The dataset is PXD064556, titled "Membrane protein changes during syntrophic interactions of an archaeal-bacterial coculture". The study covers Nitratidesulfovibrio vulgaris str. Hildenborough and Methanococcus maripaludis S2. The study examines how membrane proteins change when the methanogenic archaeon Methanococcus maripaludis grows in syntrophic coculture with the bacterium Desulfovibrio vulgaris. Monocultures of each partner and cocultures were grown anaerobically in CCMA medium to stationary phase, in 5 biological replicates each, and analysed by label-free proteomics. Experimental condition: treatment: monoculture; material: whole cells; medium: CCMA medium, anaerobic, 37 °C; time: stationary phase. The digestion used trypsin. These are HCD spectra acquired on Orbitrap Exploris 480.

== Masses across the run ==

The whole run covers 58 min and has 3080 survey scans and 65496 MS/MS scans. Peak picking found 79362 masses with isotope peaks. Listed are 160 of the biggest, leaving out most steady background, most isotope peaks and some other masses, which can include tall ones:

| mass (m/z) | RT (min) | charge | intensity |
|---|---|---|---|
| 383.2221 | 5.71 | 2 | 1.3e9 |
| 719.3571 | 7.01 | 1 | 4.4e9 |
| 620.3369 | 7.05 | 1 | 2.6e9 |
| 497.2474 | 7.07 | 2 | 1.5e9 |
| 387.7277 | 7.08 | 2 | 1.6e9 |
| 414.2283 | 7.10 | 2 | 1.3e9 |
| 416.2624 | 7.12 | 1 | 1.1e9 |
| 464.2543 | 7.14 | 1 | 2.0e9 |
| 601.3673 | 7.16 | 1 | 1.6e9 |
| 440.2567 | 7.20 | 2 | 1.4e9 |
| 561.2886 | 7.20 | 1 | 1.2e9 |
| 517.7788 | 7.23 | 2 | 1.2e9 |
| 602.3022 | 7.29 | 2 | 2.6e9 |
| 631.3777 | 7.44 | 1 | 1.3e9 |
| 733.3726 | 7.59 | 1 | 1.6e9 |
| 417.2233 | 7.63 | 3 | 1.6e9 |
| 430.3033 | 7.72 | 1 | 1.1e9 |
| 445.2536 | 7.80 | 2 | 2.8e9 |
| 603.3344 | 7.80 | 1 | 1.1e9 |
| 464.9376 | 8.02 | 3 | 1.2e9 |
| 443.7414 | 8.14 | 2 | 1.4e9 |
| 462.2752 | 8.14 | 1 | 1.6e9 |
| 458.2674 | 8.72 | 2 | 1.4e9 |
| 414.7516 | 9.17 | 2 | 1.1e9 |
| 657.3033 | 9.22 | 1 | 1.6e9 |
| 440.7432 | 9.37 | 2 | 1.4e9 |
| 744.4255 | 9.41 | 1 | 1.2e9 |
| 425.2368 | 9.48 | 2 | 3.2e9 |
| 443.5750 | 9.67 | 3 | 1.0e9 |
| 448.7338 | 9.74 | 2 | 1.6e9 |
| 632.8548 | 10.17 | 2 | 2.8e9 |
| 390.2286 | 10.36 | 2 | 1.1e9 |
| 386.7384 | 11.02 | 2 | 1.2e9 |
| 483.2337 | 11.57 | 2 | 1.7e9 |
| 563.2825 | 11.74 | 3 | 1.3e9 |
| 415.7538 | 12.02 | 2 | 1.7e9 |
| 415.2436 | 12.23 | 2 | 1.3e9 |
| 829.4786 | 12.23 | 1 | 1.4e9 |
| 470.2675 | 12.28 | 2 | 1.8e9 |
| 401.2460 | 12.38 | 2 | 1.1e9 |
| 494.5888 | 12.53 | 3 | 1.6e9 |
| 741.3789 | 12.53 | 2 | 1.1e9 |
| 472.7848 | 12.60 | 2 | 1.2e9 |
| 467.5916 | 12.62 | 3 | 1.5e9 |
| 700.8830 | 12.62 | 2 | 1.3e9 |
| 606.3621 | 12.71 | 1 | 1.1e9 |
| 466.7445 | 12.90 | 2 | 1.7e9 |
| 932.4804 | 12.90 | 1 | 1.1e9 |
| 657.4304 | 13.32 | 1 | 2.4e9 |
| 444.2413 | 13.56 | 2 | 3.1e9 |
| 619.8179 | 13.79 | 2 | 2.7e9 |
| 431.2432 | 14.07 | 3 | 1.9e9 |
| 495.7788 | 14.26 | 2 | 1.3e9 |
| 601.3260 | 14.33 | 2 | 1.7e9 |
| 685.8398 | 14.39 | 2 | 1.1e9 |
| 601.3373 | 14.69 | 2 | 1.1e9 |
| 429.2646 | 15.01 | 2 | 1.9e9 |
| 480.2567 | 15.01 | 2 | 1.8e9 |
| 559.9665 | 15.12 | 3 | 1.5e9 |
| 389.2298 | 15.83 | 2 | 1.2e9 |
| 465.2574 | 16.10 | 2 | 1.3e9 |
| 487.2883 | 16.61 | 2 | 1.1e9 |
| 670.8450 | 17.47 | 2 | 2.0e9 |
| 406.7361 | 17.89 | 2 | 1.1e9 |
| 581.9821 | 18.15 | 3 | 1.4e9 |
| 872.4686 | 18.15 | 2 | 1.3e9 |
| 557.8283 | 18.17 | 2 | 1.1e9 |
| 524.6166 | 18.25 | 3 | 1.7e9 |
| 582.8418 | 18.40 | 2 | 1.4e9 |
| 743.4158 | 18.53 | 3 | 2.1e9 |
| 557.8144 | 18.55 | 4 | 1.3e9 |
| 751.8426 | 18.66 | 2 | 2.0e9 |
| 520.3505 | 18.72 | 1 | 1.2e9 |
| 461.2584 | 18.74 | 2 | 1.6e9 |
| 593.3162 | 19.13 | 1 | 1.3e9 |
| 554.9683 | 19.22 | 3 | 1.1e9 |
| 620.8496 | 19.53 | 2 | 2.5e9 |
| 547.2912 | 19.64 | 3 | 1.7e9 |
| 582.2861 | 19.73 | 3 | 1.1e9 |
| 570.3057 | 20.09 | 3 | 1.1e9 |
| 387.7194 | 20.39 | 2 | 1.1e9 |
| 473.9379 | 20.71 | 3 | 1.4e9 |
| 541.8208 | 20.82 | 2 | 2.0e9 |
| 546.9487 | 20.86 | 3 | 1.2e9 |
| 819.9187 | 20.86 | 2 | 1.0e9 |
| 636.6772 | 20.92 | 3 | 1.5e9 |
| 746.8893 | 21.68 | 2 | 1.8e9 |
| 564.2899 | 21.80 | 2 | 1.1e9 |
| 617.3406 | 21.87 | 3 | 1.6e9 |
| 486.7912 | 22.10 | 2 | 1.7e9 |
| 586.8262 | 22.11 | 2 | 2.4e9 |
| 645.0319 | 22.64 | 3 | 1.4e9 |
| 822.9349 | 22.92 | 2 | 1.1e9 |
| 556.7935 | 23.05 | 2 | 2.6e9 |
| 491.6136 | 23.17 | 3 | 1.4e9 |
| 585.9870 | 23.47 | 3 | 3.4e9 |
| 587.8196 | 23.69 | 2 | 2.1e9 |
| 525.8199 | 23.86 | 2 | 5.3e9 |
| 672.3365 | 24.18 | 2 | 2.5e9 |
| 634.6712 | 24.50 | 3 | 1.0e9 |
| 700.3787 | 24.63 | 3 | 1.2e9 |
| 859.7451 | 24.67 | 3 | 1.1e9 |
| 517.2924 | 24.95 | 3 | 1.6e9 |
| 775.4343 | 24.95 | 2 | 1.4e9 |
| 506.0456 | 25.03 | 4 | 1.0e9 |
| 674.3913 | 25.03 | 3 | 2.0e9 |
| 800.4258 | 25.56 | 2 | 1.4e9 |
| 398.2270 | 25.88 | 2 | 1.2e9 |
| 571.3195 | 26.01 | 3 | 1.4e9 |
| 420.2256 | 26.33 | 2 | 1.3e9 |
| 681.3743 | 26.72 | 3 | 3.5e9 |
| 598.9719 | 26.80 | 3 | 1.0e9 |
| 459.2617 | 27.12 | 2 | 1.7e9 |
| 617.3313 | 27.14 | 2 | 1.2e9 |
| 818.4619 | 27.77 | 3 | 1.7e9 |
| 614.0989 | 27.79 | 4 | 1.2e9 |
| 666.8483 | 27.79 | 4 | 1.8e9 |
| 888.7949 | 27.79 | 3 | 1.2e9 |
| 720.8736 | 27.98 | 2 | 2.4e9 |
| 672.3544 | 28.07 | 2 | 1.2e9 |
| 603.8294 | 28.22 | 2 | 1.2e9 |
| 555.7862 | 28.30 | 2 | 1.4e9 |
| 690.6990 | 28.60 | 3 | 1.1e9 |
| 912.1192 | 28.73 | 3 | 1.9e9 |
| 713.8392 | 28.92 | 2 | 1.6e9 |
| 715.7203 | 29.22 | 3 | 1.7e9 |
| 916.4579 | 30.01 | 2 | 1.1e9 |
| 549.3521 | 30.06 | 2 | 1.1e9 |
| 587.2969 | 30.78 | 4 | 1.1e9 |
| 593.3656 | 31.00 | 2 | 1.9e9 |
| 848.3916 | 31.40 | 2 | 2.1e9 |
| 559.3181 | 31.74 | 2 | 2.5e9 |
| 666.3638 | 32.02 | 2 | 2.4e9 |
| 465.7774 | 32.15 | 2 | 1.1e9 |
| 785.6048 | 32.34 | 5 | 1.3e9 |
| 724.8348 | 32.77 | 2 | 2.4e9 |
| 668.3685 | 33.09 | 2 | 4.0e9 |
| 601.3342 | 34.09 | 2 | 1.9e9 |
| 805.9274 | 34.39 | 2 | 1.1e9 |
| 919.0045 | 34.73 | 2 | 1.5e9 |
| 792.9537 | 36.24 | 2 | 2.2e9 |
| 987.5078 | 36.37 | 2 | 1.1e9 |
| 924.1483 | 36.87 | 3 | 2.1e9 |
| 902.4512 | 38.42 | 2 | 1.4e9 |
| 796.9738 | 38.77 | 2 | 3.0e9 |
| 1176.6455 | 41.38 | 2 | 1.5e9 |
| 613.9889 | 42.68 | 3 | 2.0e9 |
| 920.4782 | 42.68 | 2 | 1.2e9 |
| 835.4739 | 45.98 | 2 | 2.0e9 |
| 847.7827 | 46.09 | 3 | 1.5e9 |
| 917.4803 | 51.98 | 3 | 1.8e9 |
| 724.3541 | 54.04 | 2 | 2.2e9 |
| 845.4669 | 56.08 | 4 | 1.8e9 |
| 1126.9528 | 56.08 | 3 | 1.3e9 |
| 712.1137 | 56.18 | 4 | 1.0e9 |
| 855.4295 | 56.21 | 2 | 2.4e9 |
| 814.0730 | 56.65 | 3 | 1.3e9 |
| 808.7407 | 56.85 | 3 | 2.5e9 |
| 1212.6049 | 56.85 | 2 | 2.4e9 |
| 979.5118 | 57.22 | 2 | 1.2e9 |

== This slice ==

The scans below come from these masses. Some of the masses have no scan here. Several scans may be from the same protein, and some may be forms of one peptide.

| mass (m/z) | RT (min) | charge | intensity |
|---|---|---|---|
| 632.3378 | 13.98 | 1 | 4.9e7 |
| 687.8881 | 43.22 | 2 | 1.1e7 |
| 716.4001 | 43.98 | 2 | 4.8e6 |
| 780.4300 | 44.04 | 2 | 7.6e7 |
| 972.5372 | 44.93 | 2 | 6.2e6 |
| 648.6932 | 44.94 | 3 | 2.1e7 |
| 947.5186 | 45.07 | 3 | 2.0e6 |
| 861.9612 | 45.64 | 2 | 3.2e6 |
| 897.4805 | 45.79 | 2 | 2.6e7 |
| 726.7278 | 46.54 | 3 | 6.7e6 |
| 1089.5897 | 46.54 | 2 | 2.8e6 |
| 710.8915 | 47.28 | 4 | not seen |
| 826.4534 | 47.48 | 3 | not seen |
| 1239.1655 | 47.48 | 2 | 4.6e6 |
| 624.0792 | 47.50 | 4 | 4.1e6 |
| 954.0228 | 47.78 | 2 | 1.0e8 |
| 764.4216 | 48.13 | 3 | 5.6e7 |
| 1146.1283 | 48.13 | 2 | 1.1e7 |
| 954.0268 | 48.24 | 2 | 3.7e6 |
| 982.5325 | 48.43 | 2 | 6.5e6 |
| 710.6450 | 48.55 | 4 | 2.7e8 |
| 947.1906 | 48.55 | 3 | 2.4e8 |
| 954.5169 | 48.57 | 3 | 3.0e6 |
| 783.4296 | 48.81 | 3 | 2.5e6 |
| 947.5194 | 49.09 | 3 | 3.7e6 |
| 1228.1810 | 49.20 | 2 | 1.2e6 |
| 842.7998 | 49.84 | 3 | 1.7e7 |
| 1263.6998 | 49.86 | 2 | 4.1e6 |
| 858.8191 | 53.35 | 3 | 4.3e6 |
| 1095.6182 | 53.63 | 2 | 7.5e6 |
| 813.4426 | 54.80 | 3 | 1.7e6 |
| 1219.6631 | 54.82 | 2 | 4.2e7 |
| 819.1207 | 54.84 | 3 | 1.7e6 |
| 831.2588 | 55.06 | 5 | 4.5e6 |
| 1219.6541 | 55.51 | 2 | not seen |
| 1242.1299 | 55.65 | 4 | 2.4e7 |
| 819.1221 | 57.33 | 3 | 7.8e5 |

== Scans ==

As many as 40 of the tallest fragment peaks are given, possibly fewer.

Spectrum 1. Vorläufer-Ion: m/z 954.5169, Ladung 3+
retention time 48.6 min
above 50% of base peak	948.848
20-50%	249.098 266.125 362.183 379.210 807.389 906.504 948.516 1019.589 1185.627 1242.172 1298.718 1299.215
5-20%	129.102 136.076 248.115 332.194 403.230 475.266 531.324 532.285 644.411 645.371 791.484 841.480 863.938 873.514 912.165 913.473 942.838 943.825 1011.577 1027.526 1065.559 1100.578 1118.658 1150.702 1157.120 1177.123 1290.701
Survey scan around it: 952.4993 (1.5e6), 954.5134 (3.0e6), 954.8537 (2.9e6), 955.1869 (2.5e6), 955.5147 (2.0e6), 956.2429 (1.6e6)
Call: QHLLGLAYQGLNADNLVIDFIKANAK plus a sodium ion in place of a proton (+21.982 Da), site not determined [90%]
Fragment ions:
y3	332.19
y4	403.23
y5	531.32
y6	644.41
y7	791.48
y8	906.50
y9	1019.59
y10	1118.66
y20^2+	1100.58
y21^2+	1157.12
y22^2+	1185.63
y23^2+	1242.17
y24^2+	1298.72
b2	266.13
b3	379.21
y1-H2O	129.10
y22-NH3^2+	1177.12
b2-H2O	248.12
b2-NH3	249.10
b3-NH3	362.18
b4-NH3	475.27
b5-NH3	532.29
b6-NH3	645.37
b12-H2O	1290.70
b15-NH3^2+	807.39
b16-NH3^2+	863.94
b17-NH3^2+	913.47
b19-NH3^2+	1027.53
precursor-H2O^3+	948.52
precursor-NH3^3+	948.85
imm Y	136.08
y24^2+ isotope	1299.22

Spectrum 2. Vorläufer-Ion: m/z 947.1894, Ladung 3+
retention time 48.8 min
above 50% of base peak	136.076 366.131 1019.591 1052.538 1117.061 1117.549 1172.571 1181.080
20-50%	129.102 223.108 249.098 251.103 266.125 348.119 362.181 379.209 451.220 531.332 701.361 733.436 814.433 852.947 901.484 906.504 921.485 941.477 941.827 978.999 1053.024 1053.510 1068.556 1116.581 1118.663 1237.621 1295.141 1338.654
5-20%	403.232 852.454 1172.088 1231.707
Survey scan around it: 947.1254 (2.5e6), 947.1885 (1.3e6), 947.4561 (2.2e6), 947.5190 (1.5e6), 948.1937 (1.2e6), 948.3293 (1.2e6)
Compared with scan 1, the neutral mass is about 21.98 Da lighter. Shared peaks include that scan's b2, b3, y4, y5, y8, y9 and y10.
Call: QHLLGLAYQGLNADNLVIDFIKANAK [90%]
Fragment ions:
y4	403.23
y5	531.33
y8	906.50
y9	1019.59
y10	1118.66
b2	266.13
b3	379.21
b7	733.44
y1-H2O	129.10
b2-NH3	249.10
b3-NH3	362.18
b16-H2O^2+	852.45
b16-NH3^2+	852.95
imm Y	136.08

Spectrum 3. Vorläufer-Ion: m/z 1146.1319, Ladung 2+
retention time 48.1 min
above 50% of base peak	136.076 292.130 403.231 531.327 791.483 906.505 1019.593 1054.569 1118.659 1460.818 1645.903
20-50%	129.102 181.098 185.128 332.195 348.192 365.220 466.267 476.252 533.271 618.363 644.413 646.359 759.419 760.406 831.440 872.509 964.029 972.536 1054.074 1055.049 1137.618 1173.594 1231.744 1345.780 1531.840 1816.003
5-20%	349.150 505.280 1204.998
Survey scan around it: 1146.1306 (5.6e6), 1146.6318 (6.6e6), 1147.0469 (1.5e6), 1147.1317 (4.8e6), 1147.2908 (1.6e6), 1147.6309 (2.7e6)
Against scan 2, the neutral mass is about 548.30 Da lighter. The peaks in common include scan 2's y4, y5, y8, y9 and y10.
Call: LAYQGLNADNLVIDFIKANAK [99%]
Fragment ions:
y3	332.20
y4	403.23
y5	531.33
y6	644.41
y7	791.48
y8	906.51
y9	1019.59
y10	1118.66
y11	1231.74
y12	1345.78
y13	1460.82
y14	1531.84
y15	1645.90
y17	1816.00
y18^2+	972.54
y19^2+	1054.07
b2	185.13
b3	348.19
b4	476.25
b5	533.27
b6	646.36
b7	760.41
b8	831.44
b11	1173.59
y1-H2O	129.10
y18-NH3^2+	964.03
a5	505.28
a6	618.36
precursor-NH3^2+	1137.62
YQ internal	292.13
YQG internal	349.15
imm Y	136.08
y19^2+ isotope	1054.57

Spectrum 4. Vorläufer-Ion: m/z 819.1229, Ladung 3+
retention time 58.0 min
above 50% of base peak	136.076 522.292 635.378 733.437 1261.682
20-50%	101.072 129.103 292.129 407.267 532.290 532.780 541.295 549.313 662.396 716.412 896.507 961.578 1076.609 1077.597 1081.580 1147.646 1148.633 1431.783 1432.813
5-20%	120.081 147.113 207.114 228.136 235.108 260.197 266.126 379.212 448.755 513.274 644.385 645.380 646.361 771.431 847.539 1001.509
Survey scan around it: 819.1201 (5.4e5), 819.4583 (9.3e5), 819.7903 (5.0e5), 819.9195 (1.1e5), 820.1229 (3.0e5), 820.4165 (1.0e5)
Against scan 2, this peptide measures about 384.20 Da lighter. Shared peaks include scan 2's b2, b3 and b7. Shifted by that mass: scan 2's y8 to 522.29 (y4 here), y9 to 635.38 (y5 here).
Call: QHLLGLAYQGLNADNLVIDFIK [99%]
Fragment ions:
y1	147.11
y2	260.20
y3	407.27
y4	522.29
y5	635.38
y7	847.54
y8	961.58
y9	1076.61
y10	1147.65
y11	1261.68
y13	1431.78
b2	266.13
b3	379.21
b5	549.31
b6	662.40
b7	733.44
b8	896.51
b8^2+	448.76
b10	1081.58
b10^2+	541.30
y1-H2O	129.10
y14-H2O^2+	771.43
b5-NH3	532.29
b6-H2O	644.39
b6-NH3	645.38
b7-NH3	716.41
b10-NH3^2+	532.78
a1	101.07
AY-CO internal	207.11
LN internal	228.14
AY internal	235.11
YQ internal	292.13
imm F	120.08
imm Y	136.08

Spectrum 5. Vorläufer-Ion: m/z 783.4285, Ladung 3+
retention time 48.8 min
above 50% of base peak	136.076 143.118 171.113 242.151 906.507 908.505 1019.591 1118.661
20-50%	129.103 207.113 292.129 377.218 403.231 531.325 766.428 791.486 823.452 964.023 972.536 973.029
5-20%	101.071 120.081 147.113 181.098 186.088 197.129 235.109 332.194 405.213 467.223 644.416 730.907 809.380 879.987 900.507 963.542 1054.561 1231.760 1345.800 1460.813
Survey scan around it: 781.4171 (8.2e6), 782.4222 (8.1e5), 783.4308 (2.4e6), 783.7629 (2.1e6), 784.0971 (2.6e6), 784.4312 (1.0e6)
Against scan 3, this peptide measures about 57.01 Da heavier. The peaks in common include that scan's y7, y8, y9, y10, y11, y12, y13 and y18^2+. Moved by the same mass: that scan's b2 to 242.15 (b3 here), b3 to 405.21 (b4 here).
Call: GLAYQGLNADNLVIDFIKANAK [99%]
Fragment ions:
y1	147.11
y3	332.19
y4	403.23
y5	531.33
y6	644.42
y7	791.49
y8	906.51
y9	1019.59
y10	1118.66
y11	1231.76
y12	1345.80
y13	1460.81
y13^2+	730.91
y14^2+	766.43
y15^2+	823.45
y16^2+	879.99
y17^2+	908.51
y18^2+	972.54
b2	171.11
b3	242.15
b4	405.21
y1-H2O	129.10
y18-H2O^2+	963.54
y18-NH3^2+	964.02
a2	143.12
a4	377.22
QG internal	186.09
AY-CO internal	207.11
AY internal	235.11
YQ internal	292.13
imm Q	101.07
imm F	120.08
imm Y	136.08

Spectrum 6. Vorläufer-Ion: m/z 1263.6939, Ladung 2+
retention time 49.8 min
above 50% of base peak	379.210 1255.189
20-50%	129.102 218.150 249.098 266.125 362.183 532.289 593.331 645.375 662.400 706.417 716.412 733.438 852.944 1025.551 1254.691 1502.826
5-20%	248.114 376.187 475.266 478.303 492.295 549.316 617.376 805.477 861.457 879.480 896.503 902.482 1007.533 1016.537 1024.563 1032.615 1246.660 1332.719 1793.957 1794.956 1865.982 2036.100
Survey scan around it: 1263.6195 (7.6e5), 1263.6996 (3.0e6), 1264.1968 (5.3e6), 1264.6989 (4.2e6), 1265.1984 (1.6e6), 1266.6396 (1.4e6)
Compared with scan 4, the neutral mass is about 71.03 Da heavier. The peaks in common include scan 4's b2, b3, b5, b6, b7 and b8. Moved by the same mass: scan 4's y3 to 478.30 (y4 here), y4 to 593.33 (y5 here), y5 to 706.42 (y6 here), y8 to 1032.62 (y9 here), y11 to 1332.72 (y12 here).
Call: QHLLGLAYQGLNADNLVIDFIKA [99%]
Fragment ions:
y2	218.15
y4	478.30
y5	593.33
y6	706.42
y7	805.48
y9	1032.62
y12	1332.72
y14	1502.83
y16	1793.96
b2	266.13
b3	379.21
b4	492.30
b5	549.32
b6	662.40
b7	733.44
b8	896.50
b9	1024.56
b16^2+	861.46
b2-H2O	248.11
b2-NH3	249.10
b3-NH3	362.18
b4-NH3	475.27
b5-NH3	532.29
b6-NH3	645.38
b7-NH3	716.41
b8-NH3	879.48
b9-NH3	1007.53
b16-NH3^2+	852.94
b17-NH3^2+	902.48
b19-NH3^2+	1016.54
precursor-H2O^2+	1254.69
precursor-NH3^2+	1255.19
IDF internal	376.19
y16 isotope	1794.96

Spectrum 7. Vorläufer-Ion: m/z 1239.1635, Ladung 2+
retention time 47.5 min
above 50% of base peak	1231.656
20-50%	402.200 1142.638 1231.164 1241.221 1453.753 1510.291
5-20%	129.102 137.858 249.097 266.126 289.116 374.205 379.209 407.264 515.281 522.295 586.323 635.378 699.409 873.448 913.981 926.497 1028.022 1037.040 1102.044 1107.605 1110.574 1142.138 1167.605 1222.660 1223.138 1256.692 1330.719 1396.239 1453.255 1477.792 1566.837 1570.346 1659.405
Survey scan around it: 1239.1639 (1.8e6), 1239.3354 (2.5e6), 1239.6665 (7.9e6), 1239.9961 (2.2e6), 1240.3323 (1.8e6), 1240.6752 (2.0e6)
Call: QHLLGLAYQGLNADNLVIDFIK and a sodium ion in place of a proton (+21.982 Da), position not fixed by the fragments [40%]; else other [60%]
Fragment ions:
y3	407.26
y4	522.30
y5	635.38
y13	1453.75
b2	266.13
b3	379.21
y1-H2O	129.10
b2-NH3	249.10

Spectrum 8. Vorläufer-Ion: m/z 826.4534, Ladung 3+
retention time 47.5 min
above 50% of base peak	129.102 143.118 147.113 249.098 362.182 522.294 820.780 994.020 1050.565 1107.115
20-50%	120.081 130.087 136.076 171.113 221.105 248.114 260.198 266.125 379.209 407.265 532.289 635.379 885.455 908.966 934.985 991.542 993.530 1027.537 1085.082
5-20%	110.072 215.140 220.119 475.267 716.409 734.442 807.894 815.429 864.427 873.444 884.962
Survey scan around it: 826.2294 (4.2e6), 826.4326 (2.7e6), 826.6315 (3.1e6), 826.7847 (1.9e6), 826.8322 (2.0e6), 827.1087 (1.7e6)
Call: QHLLGLAYQGLNADNLVIDFIK and a sodium ion in place of a proton (+21.982 Da), position not fixed by the fragments [40%]; else other [60%]
Fragment ions:
y1	147.11
y2	260.20
y3	407.27
y4	522.29
y5	635.38
y6	734.44
y18^2+	993.53
b2	266.13
b3	379.21
y1-H2O	129.10
y1-NH3	130.09
y15-NH3^2+	864.43
b2-H2O	248.11
b2-NH3	249.10
b3-NH3	362.18
b4-NH3	475.27
b5-NH3	532.29
b7-NH3	716.41
precursor-NH3^3+	820.78
LG-CO internal	143.12
LG internal	171.11
imm H	110.07
imm F	120.08
imm Y	136.08

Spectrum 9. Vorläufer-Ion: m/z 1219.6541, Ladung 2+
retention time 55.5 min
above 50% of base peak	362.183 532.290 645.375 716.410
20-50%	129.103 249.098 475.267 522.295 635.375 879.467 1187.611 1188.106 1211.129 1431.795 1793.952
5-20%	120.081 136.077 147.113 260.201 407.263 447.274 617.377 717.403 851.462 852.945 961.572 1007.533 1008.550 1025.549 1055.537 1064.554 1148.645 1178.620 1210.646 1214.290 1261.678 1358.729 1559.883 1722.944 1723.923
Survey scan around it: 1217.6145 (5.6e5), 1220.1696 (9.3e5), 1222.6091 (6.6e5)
Against scan 4, the neutral mass is about 17.05 Da lighter. The peaks in common include that scan's y1, y2, y3, y4, y5, y8, y11 and y13. Moved by the same mass: that scan's b8 to 879.47.
Call: (pyro)-QHLLGLAYQGLNADNLVIDFIK [90%]
Fragment ions:
y1	147.11
y2	260.20
y3	407.26
y4	522.30
y5	635.38
y8	961.57
y11	1261.68
y13	1431.80
y16	1793.95
b2	249.10
b3	362.18
b4	475.27
b5	532.29
b6	645.38
b7	716.41
b8	879.47
b9	1007.53
b10	1064.55
b16^2+	852.95
y1-H2O	129.10
a4	447.27
a6	617.38
precursor-H2O^2+	1210.65
imm F	120.08
imm Y	136.08

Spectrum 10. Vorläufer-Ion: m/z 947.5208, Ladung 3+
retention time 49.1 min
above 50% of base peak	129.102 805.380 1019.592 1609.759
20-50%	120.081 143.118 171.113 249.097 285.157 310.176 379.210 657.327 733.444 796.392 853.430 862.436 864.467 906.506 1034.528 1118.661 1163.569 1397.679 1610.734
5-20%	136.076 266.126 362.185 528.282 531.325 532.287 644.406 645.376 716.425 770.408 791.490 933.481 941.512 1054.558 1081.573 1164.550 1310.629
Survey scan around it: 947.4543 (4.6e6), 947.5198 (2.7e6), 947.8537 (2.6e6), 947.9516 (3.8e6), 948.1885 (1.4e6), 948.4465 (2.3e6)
Call: QHLLGLAYQGLN(deam)ADNLVIDFIKANAK [40%]; else QHLLGLAYQGLNADN(deam)LVIDFIKANAK [30%]; else QHLLGLAYQ(deam)GLNADNLVIDFIKANAK [10%]; else other [20%]
Fragment ions (first sequence):
y5	531.33
y6	644.41
y8	906.51
y9	1019.59
y10	1118.66
y19^2+	1054.56
b2	266.13
b3	379.21
b7	733.44
b10	1081.57
y1-H2O	129.10
b2-NH3	249.10
b3-NH3	362.19
b5-NH3	532.29
b6-NH3	645.38
b15-H2O^2+	796.39
b16-NH3^2+	853.43
precursor-H2O^3+	941.51
LG-CO internal	143.12
LG internal	171.11
imm F	120.08
imm Y	136.08

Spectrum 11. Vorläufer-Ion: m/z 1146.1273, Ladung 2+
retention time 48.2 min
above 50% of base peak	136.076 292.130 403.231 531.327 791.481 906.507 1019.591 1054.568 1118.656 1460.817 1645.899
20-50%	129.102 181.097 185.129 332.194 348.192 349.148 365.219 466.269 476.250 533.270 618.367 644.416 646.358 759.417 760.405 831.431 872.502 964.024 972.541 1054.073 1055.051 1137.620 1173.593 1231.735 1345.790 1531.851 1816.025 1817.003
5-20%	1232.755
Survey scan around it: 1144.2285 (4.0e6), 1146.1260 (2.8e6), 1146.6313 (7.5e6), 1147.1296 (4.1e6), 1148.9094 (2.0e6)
Same precursor as scan 3 and at about the same time. Shared peaks include scan 3's y10, y11, y12, y13, y14, y15, y18^2+ and y19^2+.
Call: LAYQGLNADNLVIDFIKANAK [99%]
Fragment ions:
y3	332.19
y4	403.23
y5	531.33
y6	644.42
y7	791.48
y8	906.51
y9	1019.59
y10	1118.66
y11	1231.74
y12	1345.79
y13	1460.82
y14	1531.85
y15	1645.90
y18^2+	972.54
y19^2+	1054.07
b2	185.13
b3	348.19
b4	476.25
b5	533.27
b6	646.36
b7	760.41
b8	831.43
b11	1173.59
y1-H2O	129.10
y18-NH3^2+	964.02
a6	618.37
precursor-NH3^2+	1137.62
YQ internal	292.13
imm Y	136.08
y19^2+ isotope	1054.57

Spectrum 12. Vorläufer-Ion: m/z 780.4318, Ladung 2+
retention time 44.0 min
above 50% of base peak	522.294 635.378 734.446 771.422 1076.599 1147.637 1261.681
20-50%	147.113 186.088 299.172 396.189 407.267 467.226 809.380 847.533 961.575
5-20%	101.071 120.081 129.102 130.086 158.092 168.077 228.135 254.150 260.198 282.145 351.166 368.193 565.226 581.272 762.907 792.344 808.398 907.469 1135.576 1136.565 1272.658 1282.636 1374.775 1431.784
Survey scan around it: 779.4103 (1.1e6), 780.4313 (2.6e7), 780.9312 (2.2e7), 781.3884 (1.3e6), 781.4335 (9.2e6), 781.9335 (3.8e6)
Relative to scan 4, this peptide measures about 895.50 Da lighter. Shared peaks include that scan's y4, y5, y7, y8, y9, y10, y11 and y13. Shifted by that mass: scan 4's b10 to 186.09 (b2 here).
Call: QGLNADNLVIDFIK [99%]
Fragment ions:
y1	147.11
y2	260.20
y3	407.27
y4	522.29
y5	635.38
y6	734.45
y7	847.53
y8	961.58
y9	1076.60
y10	1147.64
y11	1261.68
y12	1374.78
y13	1431.78
b2	186.09
b3	299.17
y1-H2O	129.10
y1-NH3	130.09
b2-H2O	168.08
b3-NH3	282.15
b4-NH3	396.19
b5-NH3	467.23
b6-H2O	581.27
b8-H2O	808.40
b8-NH3	809.38
b9-H2O	907.47
b11-H2O	1135.58
b11-NH3	1136.57
b12-H2O	1282.64
a1	101.07
a2	158.09
precursor-H2O^2+	771.42
LN internal	228.14
imm F	120.08

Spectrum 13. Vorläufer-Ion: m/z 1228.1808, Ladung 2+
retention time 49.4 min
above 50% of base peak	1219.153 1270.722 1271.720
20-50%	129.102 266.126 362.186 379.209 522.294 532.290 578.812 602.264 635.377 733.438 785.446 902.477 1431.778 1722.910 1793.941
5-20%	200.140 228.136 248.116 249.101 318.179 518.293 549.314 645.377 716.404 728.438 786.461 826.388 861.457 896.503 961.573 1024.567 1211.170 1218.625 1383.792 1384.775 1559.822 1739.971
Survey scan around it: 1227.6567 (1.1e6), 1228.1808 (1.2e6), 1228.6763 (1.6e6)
Same neutral mass as scan 4, at another charge, but 9 min earlier. The peaks in common include scan 4's b3, b5, b7, b8, y4, y5, y8 and y13.
Call: QHLLGLAYQGLNADNLVIDFIK [99%]
Fragment ions:
y4	522.29
y5	635.38
y8	961.57
y13	1431.78
y13^2+	716.40
y14	1559.82
y15	1722.91
y16	1793.94
b2	266.13
b3	379.21
b5	549.31
b7	733.44
b8	896.50
b9	1024.57
b16^2+	861.46
y1-H2O	129.10
b2-H2O	248.12
b2-NH3	249.10
b3-NH3	362.19
b5-NH3	532.29
b6-NH3	645.38
b17-NH3^2+	902.48
precursor-H2O^2+	1219.15
Looks chimeric with: NIENMIGAVQIPLGFAGPISINGK (2+), giving b2 228.14, y3 318.18, y5 518.29, b5 602.26, y13 1270.72

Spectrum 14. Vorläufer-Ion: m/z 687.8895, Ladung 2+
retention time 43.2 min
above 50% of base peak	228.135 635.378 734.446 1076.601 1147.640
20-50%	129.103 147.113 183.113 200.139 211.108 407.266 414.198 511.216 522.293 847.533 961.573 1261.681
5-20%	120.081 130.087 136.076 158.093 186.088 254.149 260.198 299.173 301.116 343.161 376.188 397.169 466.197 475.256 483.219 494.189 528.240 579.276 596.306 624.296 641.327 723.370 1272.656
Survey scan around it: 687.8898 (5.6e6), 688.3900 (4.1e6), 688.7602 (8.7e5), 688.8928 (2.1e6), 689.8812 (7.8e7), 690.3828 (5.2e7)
Relative to scan 12, the neutral mass is about 185.08 Da lighter. The peaks in common include scan 12's y4, y5, y6, y7, y8, y9, y10 and y11.
Call: LNADNLVIDFIK [99%]
Fragment ions:
y1	147.11
y2	260.20
y3	407.27
y4	522.29
y5	635.38
y6	734.45
y7	847.53
y8	961.57
y9	1076.60
y10	1147.64
y11	1261.68
b2	228.14
b3	299.17
b4	414.20
b5	528.24
b6	641.33
y1-H2O	129.10
y1-NH3	130.09
b2-NH3	211.11
b4-NH3	397.17
b5-NH3	511.22
b6-NH3	624.30
b7-NH3	723.37
a2	200.14
NA-CO internal	158.09
NA internal	186.09
NAD internal	301.12
DNL internal	343.16
IDF internal	376.19
VIDF internal	475.26
imm F	120.08

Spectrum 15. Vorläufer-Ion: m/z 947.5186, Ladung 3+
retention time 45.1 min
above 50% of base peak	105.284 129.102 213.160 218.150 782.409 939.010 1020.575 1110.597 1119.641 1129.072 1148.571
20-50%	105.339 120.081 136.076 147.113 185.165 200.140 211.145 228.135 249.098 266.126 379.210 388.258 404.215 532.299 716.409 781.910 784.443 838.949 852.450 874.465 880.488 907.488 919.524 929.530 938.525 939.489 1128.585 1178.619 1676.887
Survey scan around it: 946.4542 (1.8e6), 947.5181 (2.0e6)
Against scan 2, this peptide measures about 0.99 Da heavier. Shared peaks include that scan's b2 and b3. Shifted by that mass: that scan's y4 to 404.22, y8 to 907.49, y9 to 1020.58, y10 to 1119.64.
Call: QHLLGLAYQGLNADNLVIDFIKAN(deam)AK [90%]
Fragment ions:
y1	147.11
y2	218.15
y4	404.22
y8	907.49
y9	1020.58
y10	1119.64
y16^2+	880.49
b2	266.13
b3	379.21
y1-H2O	129.10
y2-H2O	200.14
b2-NH3	249.10
b7-NH3	716.41
b16-H2O^2+	852.45
imm F	120.08
imm Y	136.08

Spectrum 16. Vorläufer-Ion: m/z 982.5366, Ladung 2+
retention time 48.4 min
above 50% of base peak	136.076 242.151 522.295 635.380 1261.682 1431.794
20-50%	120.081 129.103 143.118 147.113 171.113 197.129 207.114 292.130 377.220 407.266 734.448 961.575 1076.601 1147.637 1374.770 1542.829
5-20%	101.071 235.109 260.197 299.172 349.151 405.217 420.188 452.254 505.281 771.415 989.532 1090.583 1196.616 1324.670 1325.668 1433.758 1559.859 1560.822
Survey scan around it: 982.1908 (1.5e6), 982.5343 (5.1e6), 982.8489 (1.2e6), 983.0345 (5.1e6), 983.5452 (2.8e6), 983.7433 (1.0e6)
Against scan 5, this peptide measures about 384.21 Da lighter. Recurring here: scan 5's b2, b3, b4 and y1. Shifted by that mass: that scan's y8 to 522.30 (y4 here), y9 to 635.38 (y5 here), y10 to 734.45 (y6 here), y12 to 961.58 (y8 here), y13 to 1076.60 (y9 here).
Call: GLAYQGLNADNLVIDFIK [99%]
Fragment ions:
y1	147.11
y2	260.20
y3	407.27
y4	522.30
y5	635.38
y6	734.45
y8	961.58
y9	1076.60
y10	1147.64
y11	1261.68
y12	1374.77
y13	1431.79
y14	1559.86
b2	171.11
b3	242.15
b4	405.22
y1-H2O	129.10
y14-NH3	1542.83
y14-H2O^2+	771.42
a2	143.12
a4	377.22
AY-CO internal	207.11
AY internal	235.11
YQ internal	292.13
QGL internal	299.17
YQG internal	349.15
AYQG internal	420.19
imm Q	101.07
imm F	120.08
imm Y	136.08

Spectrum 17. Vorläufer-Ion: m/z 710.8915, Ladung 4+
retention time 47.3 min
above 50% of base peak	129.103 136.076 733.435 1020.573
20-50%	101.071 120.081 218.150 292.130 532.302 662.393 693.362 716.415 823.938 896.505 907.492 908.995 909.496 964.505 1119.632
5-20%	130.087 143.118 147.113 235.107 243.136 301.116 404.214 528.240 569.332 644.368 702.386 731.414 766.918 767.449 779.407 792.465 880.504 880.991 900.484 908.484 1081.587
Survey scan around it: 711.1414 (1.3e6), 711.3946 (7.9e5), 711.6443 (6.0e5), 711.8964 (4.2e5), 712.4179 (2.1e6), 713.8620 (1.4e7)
The same neutral mass as scan 15, in a different charge state, but 2 min later. Recurring here: that scan's y1, y2, y4, y8, y9 and y10.
Call: QHLLGLAYQGLNADNLVIDFIKAN(deam)AK [98%]
Fragment ions:
y1	147.11
y2	218.15
y4	404.21
y5	532.30
y7	792.47
y8	907.49
y9	1020.57
y10	1119.63
y13^2+	731.41
y14^2+	766.92
y15^2+	823.94
y17^2+	909.00
b6	662.39
b7	733.44
b8	896.51
b10	1081.59
y1-H2O	129.10
y1-NH3	130.09
y17-NH3^2+	900.48
y18-NH3^2+	964.51
b7-NH3	716.42
a1	101.07
AY internal	235.11
YQ internal	292.13
NAD internal	301.12
imm F	120.08
imm Y	136.08
y17^2+ isotope	909.50

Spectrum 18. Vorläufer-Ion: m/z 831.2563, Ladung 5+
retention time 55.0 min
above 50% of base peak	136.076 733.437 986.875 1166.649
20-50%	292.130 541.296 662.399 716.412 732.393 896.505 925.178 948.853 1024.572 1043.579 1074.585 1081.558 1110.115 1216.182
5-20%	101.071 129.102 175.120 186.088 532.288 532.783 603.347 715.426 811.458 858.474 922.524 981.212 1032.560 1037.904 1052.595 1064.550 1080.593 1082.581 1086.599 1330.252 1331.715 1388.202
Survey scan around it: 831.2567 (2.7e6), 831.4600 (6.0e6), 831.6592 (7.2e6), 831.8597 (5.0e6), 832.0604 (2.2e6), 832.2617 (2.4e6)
Relative to scan 6, this peptide measures about 1625.87 Da heavier. Recurring here: that scan's b6, b7, b8 and b9.
Call: QHLLGLAYQGLNADNLVIDFIKANAKGTVGSVVETVIDR [99%]
Fragment ions:
y1	175.12
y5	603.35
y6	732.39
y10	1074.59
y13	1331.72
y17^2+	858.47
y18^2+	922.52
y20^2+	1052.60
y21^2+	1110.12
y22^2+	1166.65
y23^2+	1216.18
y26^3+	925.18
y27^3+	948.85
y28^3+	986.88
y30^3+	1043.58
b6	662.40
b7	733.44
b8	896.51
b9	1024.57
b10^2+	541.30
b5-NH3	532.29
b7-H2O	715.43
b7-NH3	716.41
b10-NH3	1064.55
b10-NH3^2+	532.78
a1	101.07
QG internal	186.09
YQ internal	292.13
imm Y	136.08

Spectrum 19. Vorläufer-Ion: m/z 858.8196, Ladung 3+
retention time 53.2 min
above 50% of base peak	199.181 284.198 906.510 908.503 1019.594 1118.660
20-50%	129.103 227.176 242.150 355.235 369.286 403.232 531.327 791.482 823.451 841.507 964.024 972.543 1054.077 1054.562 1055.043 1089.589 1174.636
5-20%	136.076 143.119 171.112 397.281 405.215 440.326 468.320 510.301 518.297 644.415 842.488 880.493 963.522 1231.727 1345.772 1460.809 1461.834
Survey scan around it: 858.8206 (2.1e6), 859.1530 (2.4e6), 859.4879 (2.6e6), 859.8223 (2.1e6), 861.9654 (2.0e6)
Compared with scan 5, the neutral mass is about 226.17 Da heavier. Shared peaks include scan 5's y8, y9, y10, y12, y13, y15^2+, y17^2+ and y18^2+. Shifted by that mass: scan 5's b2 to 397.28 (b4 here), b3 to 468.32 (b5 here).
Call: LLGLAYQGLNADNLVIDFIKANAK [99%]
Fragment ions:
y4	403.23
y5	531.33
y6	644.42
y7	791.48
y8	906.51
y9	1019.59
y9^2+	510.30
y10	1118.66
y12	1345.77
y13	1460.81
y15^2+	823.45
y17^2+	908.50
y18^2+	972.54
y19^2+	1054.08
y20^2+	1089.59
y22^2+	1174.64
b2	227.18
b3	284.20
b4	397.28
b5	468.32
y1-H2O	129.10
y18-H2O^2+	963.52
y18-NH3^2+	964.02
a2	199.18
a4	369.29
a5	440.33
LG-CO internal	143.12
LG internal	171.11
GLA internal	242.15
LGLA internal	355.24
GLAY internal	405.22
imm Y	136.08

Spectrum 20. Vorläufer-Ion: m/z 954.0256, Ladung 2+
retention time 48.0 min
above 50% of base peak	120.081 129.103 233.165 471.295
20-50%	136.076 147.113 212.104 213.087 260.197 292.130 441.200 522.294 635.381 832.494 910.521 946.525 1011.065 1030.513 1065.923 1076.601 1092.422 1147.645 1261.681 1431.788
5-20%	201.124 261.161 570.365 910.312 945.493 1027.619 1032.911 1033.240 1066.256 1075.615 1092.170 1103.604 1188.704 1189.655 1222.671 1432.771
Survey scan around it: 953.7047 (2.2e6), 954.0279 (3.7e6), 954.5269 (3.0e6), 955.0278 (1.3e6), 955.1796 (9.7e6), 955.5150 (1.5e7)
Against scan 16, the neutral mass is about 57.02 Da lighter. Shared peaks include scan 16's y1, y2, y4, y5, y9, y10, y11 and y13.
Call: LAYQGLNADNLVIDFIK [99%]
Fragment ions:
y1	147.11
y2	260.20
y4	522.29
y5	635.38
y9	1076.60
y10	1147.65
y11	1261.68
y13	1431.79
y1-H2O	129.10
imm F	120.08
imm Y	136.08

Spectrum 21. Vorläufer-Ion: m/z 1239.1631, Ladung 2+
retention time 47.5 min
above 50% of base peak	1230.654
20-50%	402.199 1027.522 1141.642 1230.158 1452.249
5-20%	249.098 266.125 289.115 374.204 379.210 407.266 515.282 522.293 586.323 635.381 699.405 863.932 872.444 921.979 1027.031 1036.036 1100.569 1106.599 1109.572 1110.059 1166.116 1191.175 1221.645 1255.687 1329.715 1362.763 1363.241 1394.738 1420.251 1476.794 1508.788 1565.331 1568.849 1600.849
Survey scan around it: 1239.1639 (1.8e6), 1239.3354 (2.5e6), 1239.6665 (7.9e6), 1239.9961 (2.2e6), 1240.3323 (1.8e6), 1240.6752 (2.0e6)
Call: QHLLGLAYQGLNADNLVIDFIK + a sodium ion in place of a proton (+21.982 Da) (site open) [40%]; else other [60%]
Fragment ions:
y3	407.27
y4	522.29
y5	635.38
y20^2+	1106.60
b2	266.13
b3	379.21
b16^2+	872.44
b17^2+	921.98
b19^2+	1036.04
b20^2+	1109.57
b21^2+	1166.12
b2-NH3	249.10
b16-NH3^2+	863.93
b19-H2O^2+	1027.03
b19-NH3^2+	1027.52
b20-H2O^2+	1100.57
precursor-H2O^2+	1230.16
precursor-NH3^2+	1230.65

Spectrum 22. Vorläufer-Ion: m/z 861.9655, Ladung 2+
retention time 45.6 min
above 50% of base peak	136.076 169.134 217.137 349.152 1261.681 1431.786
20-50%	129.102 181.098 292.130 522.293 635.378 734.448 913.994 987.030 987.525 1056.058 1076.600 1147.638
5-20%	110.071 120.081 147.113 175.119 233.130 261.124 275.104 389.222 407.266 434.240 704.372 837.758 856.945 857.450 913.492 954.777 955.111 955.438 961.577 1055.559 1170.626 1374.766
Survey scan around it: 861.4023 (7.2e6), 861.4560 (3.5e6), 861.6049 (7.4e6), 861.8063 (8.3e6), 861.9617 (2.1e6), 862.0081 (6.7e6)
Relative to scan 12, the neutral mass is about 163.07 Da heavier. Recurring here: scan 12's y5, y6, y8, y9, y10, y11, y12 and y13. Shifted by that mass: scan 12's b2 to 349.15 (b3 here).
Call: YQGLNADNLVIDFIK [99%]
Fragment ions:
y1	147.11
y3	407.27
y4	522.29
y5	635.38
y6	734.45
y8	961.58
y9	1076.60
y10	1147.64
y11	1261.68
y12	1374.77
y13	1431.79
b2	292.13
b3	349.15
y1-H2O	129.10
b2-NH3	275.10
imm F	120.08
imm Y	136.08

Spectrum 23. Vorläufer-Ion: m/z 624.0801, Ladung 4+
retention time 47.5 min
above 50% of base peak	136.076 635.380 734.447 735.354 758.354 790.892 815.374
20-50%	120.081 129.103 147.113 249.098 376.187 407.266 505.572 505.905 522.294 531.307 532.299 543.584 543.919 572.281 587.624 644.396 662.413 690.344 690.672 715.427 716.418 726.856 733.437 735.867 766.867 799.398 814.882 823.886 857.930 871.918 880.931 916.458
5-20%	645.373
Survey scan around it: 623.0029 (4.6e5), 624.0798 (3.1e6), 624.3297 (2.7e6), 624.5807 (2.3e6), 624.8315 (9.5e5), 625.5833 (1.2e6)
Call: QHLLGLAYQGLNADNLVIDFIK plus a potassium ion in place of a proton (+37.956 Da), site not determined [40%]; else other [60%]
Fragment ions:
y1	147.11
y3	407.27
y4	522.29
y5	635.38
y6	734.45
y14^2+	799.40
y15^2+	880.93
y16^2+	916.46
b7	733.44
b14^2+	766.87
b15^2+	823.89
y1-H2O	129.10
y13-NH3^2+	726.86
y14-NH3^2+	790.89
b2-NH3	249.10
b5-H2O	531.31
b6-H2O	644.40
b6-NH3	645.37
b7-H2O	715.43
b7-NH3	716.42
b14-NH3^2+	758.35
b15-H2O^2+	814.88
b15-NH3^2+	815.37
b16-NH3^2+	871.92
IDF internal	376.19
imm F	120.08
imm Y	136.08

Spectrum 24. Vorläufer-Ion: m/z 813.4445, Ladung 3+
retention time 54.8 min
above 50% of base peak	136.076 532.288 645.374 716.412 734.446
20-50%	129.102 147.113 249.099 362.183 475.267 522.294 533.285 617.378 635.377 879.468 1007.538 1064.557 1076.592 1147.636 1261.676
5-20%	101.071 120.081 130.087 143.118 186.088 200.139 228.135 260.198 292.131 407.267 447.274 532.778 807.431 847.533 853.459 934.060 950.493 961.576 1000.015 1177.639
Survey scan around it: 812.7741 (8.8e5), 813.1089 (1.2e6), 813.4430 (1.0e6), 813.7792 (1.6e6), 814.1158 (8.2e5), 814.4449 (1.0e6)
The same neutral mass as scan 9, in a different charge state. Shared peaks include scan 9's b10, y1, y2, y3, y4, y5, y8 and y11.
Call: (pyro)-QHLLGLAYQGLNADNLVIDFIK [99%]
Fragment ions:
y1	147.11
y2	260.20
y3	407.27
y4	522.29
y5	635.38
y6	734.45
y7	847.53
y8	961.58
y9	1076.59
y10	1147.64
y11	1261.68
b2	249.10
b3	362.18
b4	475.27
b5	532.29
b6	645.37
b7	716.41
b8	879.47
b9	1007.54
b10	1064.56
b10^2+	532.78
b11	1177.64
y1-H2O	129.10
y1-NH3	130.09
b18-NH3^2+	950.49
a4	447.27
a6	617.38
precursor-H2O^3+	807.43
QG internal	186.09
LN-CO internal	200.14
LN internal	228.14
YQ internal	292.13
imm Q	101.07
imm F	120.08
imm Y	136.08

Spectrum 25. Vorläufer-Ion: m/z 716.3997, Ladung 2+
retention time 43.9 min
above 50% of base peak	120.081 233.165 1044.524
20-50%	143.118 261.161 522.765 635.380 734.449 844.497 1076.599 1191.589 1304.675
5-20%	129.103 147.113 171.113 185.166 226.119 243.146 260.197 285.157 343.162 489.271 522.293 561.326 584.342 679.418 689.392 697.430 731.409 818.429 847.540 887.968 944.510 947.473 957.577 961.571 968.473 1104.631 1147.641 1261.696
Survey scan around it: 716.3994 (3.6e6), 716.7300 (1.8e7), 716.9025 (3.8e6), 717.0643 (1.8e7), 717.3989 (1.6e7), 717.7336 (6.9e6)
Compared with scan 14, the neutral mass is about 57.02 Da heavier. Shared peaks include scan 14's y4, y5, y6, y7, y8, y9, y10 and y11. Shifted by that mass: scan 14's b2 to 285.16 (b3 here).
Call: GLNADNLVIDFIK [99%]
Fragment ions:
y1	147.11
y2	260.20
y4	522.29
y5	635.38
y6	734.45
y7	847.54
y8	961.57
y9	1076.60
y10	1147.64
y11	1261.70
b2	171.11
b3	285.16
y1-H2O	129.10
a2	143.12
DNL internal	343.16
IDFI internal	489.27
imm F	120.08

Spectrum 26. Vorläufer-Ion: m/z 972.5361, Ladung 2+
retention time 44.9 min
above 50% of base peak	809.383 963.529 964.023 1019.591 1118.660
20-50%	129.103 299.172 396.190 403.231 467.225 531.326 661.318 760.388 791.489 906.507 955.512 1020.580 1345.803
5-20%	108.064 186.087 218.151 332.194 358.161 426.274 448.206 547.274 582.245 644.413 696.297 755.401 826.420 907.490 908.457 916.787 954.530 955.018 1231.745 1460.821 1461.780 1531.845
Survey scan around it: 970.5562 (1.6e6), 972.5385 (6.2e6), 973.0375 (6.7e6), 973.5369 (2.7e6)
Relative to scan 11, this peptide measures about 347.18 Da lighter. Recurring here: that scan's y7, y8, y9, y10, y11, y12, y13 and y14. Moved by the same mass: scan 11's b5 to 186.09 (b2 here), b6 to 299.17 (b3 here).
Call: QGLNADNLVIDFIKANAK [99%]
Fragment ions:
y2	218.15
y3	332.19
y4	403.23
y5	531.33
y6	644.41
y7	791.49
y8	906.51
y9	1019.59
y10	1118.66
y11	1231.75
y12	1345.80
y13	1460.82
y14	1531.85
b2	186.09
b3	299.17
y1-H2O	129.10
b4-NH3	396.19
b5-NH3	467.23
b7-NH3	696.30
b8-NH3	809.38
b9-NH3	908.46
precursor-H2O^2+	963.53
precursor-NH3^2+	964.02

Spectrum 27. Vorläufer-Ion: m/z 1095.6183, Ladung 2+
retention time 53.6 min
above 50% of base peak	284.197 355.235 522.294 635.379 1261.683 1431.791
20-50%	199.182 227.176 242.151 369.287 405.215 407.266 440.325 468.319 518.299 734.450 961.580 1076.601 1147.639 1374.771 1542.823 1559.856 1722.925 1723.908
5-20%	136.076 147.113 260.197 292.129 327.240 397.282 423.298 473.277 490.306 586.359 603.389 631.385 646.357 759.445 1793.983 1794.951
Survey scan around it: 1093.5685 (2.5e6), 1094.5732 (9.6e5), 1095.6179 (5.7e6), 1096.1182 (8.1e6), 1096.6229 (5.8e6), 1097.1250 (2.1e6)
Compared with scan 16, this peptide measures about 226.16 Da heavier. The peaks in common include that scan's y6, y8, y9, y10, y11, y12, y13 and y14. Shifted by that mass: scan 16's b2 to 397.28 (b4 here), b3 to 468.32 (b5 here), b4 to 631.39 (b6 here).
Call: LLGLAYQGLNADNLVIDFIK [99%]
Fragment ions:
y1	147.11
y2	260.20
y3	407.27
y4	522.29
y5	635.38
y6	734.45
y8	961.58
y9	1076.60
y10	1147.64
y11	1261.68
y12	1374.77
y13	1431.79
y14	1559.86
y15	1722.93
b2	227.18
b3	284.20
b4	397.28
b5	468.32
b6	631.39
b7	759.45
y14-NH3	1542.82
a2	199.18
a4	369.29
a5	440.33
a6	603.39
GLA internal	242.15
YQ internal	292.13
LGLA internal	355.24
GLAY internal	405.22
imm Y	136.08

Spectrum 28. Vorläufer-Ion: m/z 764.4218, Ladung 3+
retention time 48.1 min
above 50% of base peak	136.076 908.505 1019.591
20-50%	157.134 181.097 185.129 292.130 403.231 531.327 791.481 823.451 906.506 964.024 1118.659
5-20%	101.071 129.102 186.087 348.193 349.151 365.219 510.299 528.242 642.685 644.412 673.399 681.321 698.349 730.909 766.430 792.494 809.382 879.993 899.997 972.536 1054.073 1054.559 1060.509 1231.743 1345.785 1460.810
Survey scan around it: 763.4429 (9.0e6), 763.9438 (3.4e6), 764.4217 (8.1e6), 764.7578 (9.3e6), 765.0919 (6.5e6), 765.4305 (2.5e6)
The same neutral mass as scan 11, in a different charge state and at about the same time. The peaks in common include scan 11's y8, y9, y10, y11, y12, y13, y18^2+ and y19^2+.
Call: LAYQGLNADNLVIDFIKANAK [99%]
Fragment ions:
y4	403.23
y5	531.33
y6	644.41
y7	791.48
y8	906.51
y9	1019.59
y9^2+	510.30
y10	1118.66
y11	1231.74
y12	1345.79
y12^2+	673.40
y13	1460.81
y13^2+	730.91
y14^2+	766.43
y15^2+	823.45
y16^2+	879.99
y17^2+	908.51
y18^2+	972.54
y19^2+	1054.07
b2	185.13
b3	348.19
b10	1060.51
y1-H2O	129.10
y17-NH3^2+	900.00
y18-NH3^2+	964.02
a2	157.13
QG internal	186.09
YQ internal	292.13
YQG internal	349.15
imm Q	101.07
imm Y	136.08

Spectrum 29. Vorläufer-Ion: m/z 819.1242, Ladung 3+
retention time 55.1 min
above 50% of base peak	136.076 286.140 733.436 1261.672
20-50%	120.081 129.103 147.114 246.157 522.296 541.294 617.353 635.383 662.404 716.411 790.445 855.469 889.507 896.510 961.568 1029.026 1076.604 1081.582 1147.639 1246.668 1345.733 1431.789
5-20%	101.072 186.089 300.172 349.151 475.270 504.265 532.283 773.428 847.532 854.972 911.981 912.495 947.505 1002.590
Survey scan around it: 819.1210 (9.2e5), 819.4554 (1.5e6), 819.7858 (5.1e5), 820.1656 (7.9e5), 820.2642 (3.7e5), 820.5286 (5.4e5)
Same neutral mass as scan 13, at another charge, but 6 min later. Recurring here: scan 13's b7, b8, y4, y5, y8 and y13.
Call: QHLLGLAYQGLNADNLVIDFIK [99%]
Fragment ions:
y1	147.11
y4	522.30
y5	635.38
y7	847.53
y8	961.57
y9	1076.60
y10	1147.64
y11	1261.67
y13	1431.79
b6	662.40
b7	733.44
b8	896.51
b10	1081.58
b10^2+	541.29
y1-H2O	129.10
b4-NH3	475.27
b5-NH3	532.28
b7-NH3	716.41
b9-NH3^2+	504.27
a1	101.07
QG internal	186.09
YQG internal	349.15
imm F	120.08
imm Y	136.08
Looks chimeric with: GDLIYANYSLVDEIVSTIKDAR (3+), giving y2 246.16, b3 286.14, y7 790.45, y11 1246.67, y12 1345.73

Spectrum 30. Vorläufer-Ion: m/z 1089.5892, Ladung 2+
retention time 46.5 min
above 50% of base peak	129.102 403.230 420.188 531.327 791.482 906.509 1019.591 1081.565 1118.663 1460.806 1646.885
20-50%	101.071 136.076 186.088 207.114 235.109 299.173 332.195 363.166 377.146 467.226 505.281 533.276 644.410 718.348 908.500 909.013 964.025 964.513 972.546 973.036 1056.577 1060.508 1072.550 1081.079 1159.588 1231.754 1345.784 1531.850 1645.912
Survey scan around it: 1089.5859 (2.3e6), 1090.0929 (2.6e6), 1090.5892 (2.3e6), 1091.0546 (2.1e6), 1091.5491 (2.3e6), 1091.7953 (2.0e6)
Against scan 11, this peptide measures about 113.08 Da lighter. Shared peaks include scan 11's y9, y10, y11, y12, y13, y14, y15 and y18^2+. Moved by the same mass: scan 11's b3 to 235.11 (b2 here), b4 to 363.17 (b3 here), b5 to 420.19 (b4 here), b6 to 533.28 (b5 here), b8 to 718.35 (b7 here).
Call: AYQGLNADNLVIDFIKANAK [99%]
Fragment ions:
y3	332.20
y4	403.23
y5	531.33
y6	644.41
y7	791.48
y8	906.51
y9	1019.59
y10	1118.66
y11	1231.75
y12	1345.78
y13	1460.81
y14	1531.85
y15	1645.91
y17^2+	908.50
y18^2+	972.55
b2	235.11
b3	363.17
b4	420.19
b5	533.28
b7	718.35
b10	1060.51
b11	1159.59
y1-H2O	129.10
y18-NH3^2+	964.03
a2	207.11
a5	505.28
precursor-NH3^2+	1081.08
QG internal	186.09
QGL internal	299.17
imm Q	101.07
imm Y	136.08

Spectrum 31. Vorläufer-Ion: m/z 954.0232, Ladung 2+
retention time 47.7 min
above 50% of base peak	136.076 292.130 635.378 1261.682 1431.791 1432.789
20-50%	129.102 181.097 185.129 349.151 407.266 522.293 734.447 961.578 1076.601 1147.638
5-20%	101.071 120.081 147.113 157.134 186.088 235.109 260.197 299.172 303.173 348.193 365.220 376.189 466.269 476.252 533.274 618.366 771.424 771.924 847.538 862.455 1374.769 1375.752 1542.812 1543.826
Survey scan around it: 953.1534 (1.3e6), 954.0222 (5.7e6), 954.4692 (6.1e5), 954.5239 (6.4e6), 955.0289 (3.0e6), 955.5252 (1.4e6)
Same precursor as scan 20 and at about the same time. Shared peaks include scan 20's y1, y2, y4, y5, y9, y10, y11 and y13.
Call: LAYQGLNADNLVIDFIK [99%]
Fragment ions:
y1	147.11
y2	260.20
y3	407.27
y4	522.29
y5	635.38
y6	734.45
y7	847.54
y8	961.58
y9	1076.60
y10	1147.64
y11	1261.68
y12	1374.77
y13	1431.79
b2	185.13
b3	348.19
b4	476.25
b5	533.27
y1-H2O	129.10
y14-NH3	1542.81
y14-H2O^2+	771.42
a2	157.13
QG internal	186.09
AY internal	235.11
YQ internal	292.13
QGL internal	299.17
YQG internal	349.15
IDF internal	376.19
imm Q	101.07
imm F	120.08
imm Y	136.08
y14-H2O^2+ isotope	771.92
y13 isotope	1432.79
y14-NH3 isotope	1543.83

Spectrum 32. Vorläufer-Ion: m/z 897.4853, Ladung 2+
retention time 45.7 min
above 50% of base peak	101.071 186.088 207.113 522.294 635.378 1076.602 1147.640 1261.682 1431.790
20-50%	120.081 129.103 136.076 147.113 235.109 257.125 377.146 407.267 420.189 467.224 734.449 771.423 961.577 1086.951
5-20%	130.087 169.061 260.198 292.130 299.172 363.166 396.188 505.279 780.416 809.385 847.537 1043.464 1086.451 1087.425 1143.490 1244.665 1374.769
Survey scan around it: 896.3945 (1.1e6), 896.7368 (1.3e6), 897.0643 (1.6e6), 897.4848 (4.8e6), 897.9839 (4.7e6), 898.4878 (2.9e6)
Compared with scan 22, the neutral mass is about 71.04 Da heavier. The peaks in common include scan 22's y5, y6, y8, y9, y10, y11, y12 and y13. Shifted by that mass: that scan's b2 to 363.17 (b3 here), b3 to 420.19 (b4 here).
Call: AYQGLNADNLVIDFIK [99%]
Fragment ions:
y1	147.11
y2	260.20
y3	407.27
y4	522.29
y5	635.38
y6	734.45
y7	847.54
y8	961.58
y9	1076.60
y10	1147.64
y11	1261.68
y12	1374.77
y13	1431.79
b2	235.11
b3	363.17
b4	420.19
y1-H2O	129.10
y1-NH3	130.09
y11-NH3	1244.67
y14-H2O^2+	771.42
a2	207.11
QG internal	186.09
YQ internal	292.13
QGL internal	299.17
imm Q	101.07
imm F	120.08
imm Y	136.08

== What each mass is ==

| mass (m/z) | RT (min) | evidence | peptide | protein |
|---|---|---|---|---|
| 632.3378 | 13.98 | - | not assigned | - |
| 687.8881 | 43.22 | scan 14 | LNADNLVIDFIK | mcrB |
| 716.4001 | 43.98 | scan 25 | GLNADNLVIDFIK | mcrB |
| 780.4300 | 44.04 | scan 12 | QGLNADNLVIDFIK | mcrB |
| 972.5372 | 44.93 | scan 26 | QGLNADNLVIDFIKANAK | mcrB |
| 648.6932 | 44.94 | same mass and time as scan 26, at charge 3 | QGLNADNLVIDFIKANAK | mcrB |
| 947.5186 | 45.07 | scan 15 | QHLLGLAYQGLNADNLVIDFIKAN(deam)AK | mcrB |
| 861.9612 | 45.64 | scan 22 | YQGLNADNLVIDFIK | mcrB |
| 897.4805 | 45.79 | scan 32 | AYQGLNADNLVIDFIK | mcrB |
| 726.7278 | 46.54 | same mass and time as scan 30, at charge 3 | AYQGLNADNLVIDFIKANAK | mcrB |
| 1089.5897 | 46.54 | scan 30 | AYQGLNADNLVIDFIKANAK | mcrB |
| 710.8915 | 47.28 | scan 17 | QHLLGLAYQGLNADNLVIDFIKAN(deam)AK | mcrB |
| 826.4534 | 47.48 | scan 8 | QHLLGLAYQGLNADNLVIDFIK, carrying a sodium ion in place of a proton (+21.982 Da) at an undetermined site (only a guess) | mcrB, if the peptide is right |
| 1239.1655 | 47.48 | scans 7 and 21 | QHLLGLAYQGLNADNLVIDFIK + a sodium ion in place of a proton (+21.982 Da) (site open) (only a guess) | mcrB, if the peptide is right |
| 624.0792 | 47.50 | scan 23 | QHLLGLAYQGLNADNLVIDFIK plus a potassium ion in place of a proton (+37.956 Da), site not determined (only a guess) | mcrB, if the peptide is right |
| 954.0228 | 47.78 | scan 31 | LAYQGLNADNLVIDFIK | mcrB |
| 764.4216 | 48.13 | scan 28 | LAYQGLNADNLVIDFIKANAK | mcrB |
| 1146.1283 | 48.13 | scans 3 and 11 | LAYQGLNADNLVIDFIKANAK | mcrB |
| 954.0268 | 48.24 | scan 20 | LAYQGLNADNLVIDFIK | mcrB |
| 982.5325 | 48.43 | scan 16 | GLAYQGLNADNLVIDFIK | mcrB |
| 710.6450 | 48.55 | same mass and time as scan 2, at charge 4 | QHLLGLAYQGLNADNLVIDFIKANAK | mcrB |
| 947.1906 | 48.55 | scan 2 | QHLLGLAYQGLNADNLVIDFIKANAK | mcrB |
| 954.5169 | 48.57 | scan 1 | QHLLGLAYQGLNADNLVIDFIKANAK, carrying a sodium ion in place of a proton (+21.982 Da) at an undetermined site | mcrB |
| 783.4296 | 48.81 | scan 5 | GLAYQGLNADNLVIDFIKANAK | mcrB |
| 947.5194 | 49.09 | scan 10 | QHLLGLAYQGLN(deam)ADNLVIDFIKANAK (only a guess) | mcrB, if the peptide is right |
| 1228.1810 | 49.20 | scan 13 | QHLLGLAYQGLNADNLVIDFIK | mcrB |
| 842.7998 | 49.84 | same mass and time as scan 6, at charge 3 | QHLLGLAYQGLNADNLVIDFIKA | mcrB |
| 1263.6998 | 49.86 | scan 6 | QHLLGLAYQGLNADNLVIDFIKA | mcrB |
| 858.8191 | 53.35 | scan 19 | LLGLAYQGLNADNLVIDFIKANAK | mcrB |
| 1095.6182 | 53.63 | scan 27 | LLGLAYQGLNADNLVIDFIK | mcrB |
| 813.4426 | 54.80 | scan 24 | (pyro)-QHLLGLAYQGLNADNLVIDFIK | mcrB |
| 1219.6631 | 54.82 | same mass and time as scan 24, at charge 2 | (pyro)-QHLLGLAYQGLNADNLVIDFIK | mcrB |
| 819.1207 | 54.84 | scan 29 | QHLLGLAYQGLNADNLVIDFIK | mcrB |
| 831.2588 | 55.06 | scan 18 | QHLLGLAYQGLNADNLVIDFIKANAKGTVGSVVETVIDR | mcrB |
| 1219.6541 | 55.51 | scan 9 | (pyro)-QHLLGLAYQGLNADNLVIDFIK | mcrB |
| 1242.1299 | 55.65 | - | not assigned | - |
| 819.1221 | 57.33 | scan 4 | QHLLGLAYQGLNADNLVIDFIK | mcrB |

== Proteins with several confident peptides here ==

- Scans 1, 2, 3, 4, 5, 6, 9, 11, 12, 13, 14, 15, 16, 17, 18, 19, 20, 22, 24, 25, 26, 27, 28, 29, 30, 31 and 32: 17 peptides of Methyl-coenzyme M reductase subunit beta (mcrB, Q6LWZ9). These scans cover residues 236-274 of its 443 residues. Scans 7, 8, 10, 21 and 23 may belong here too.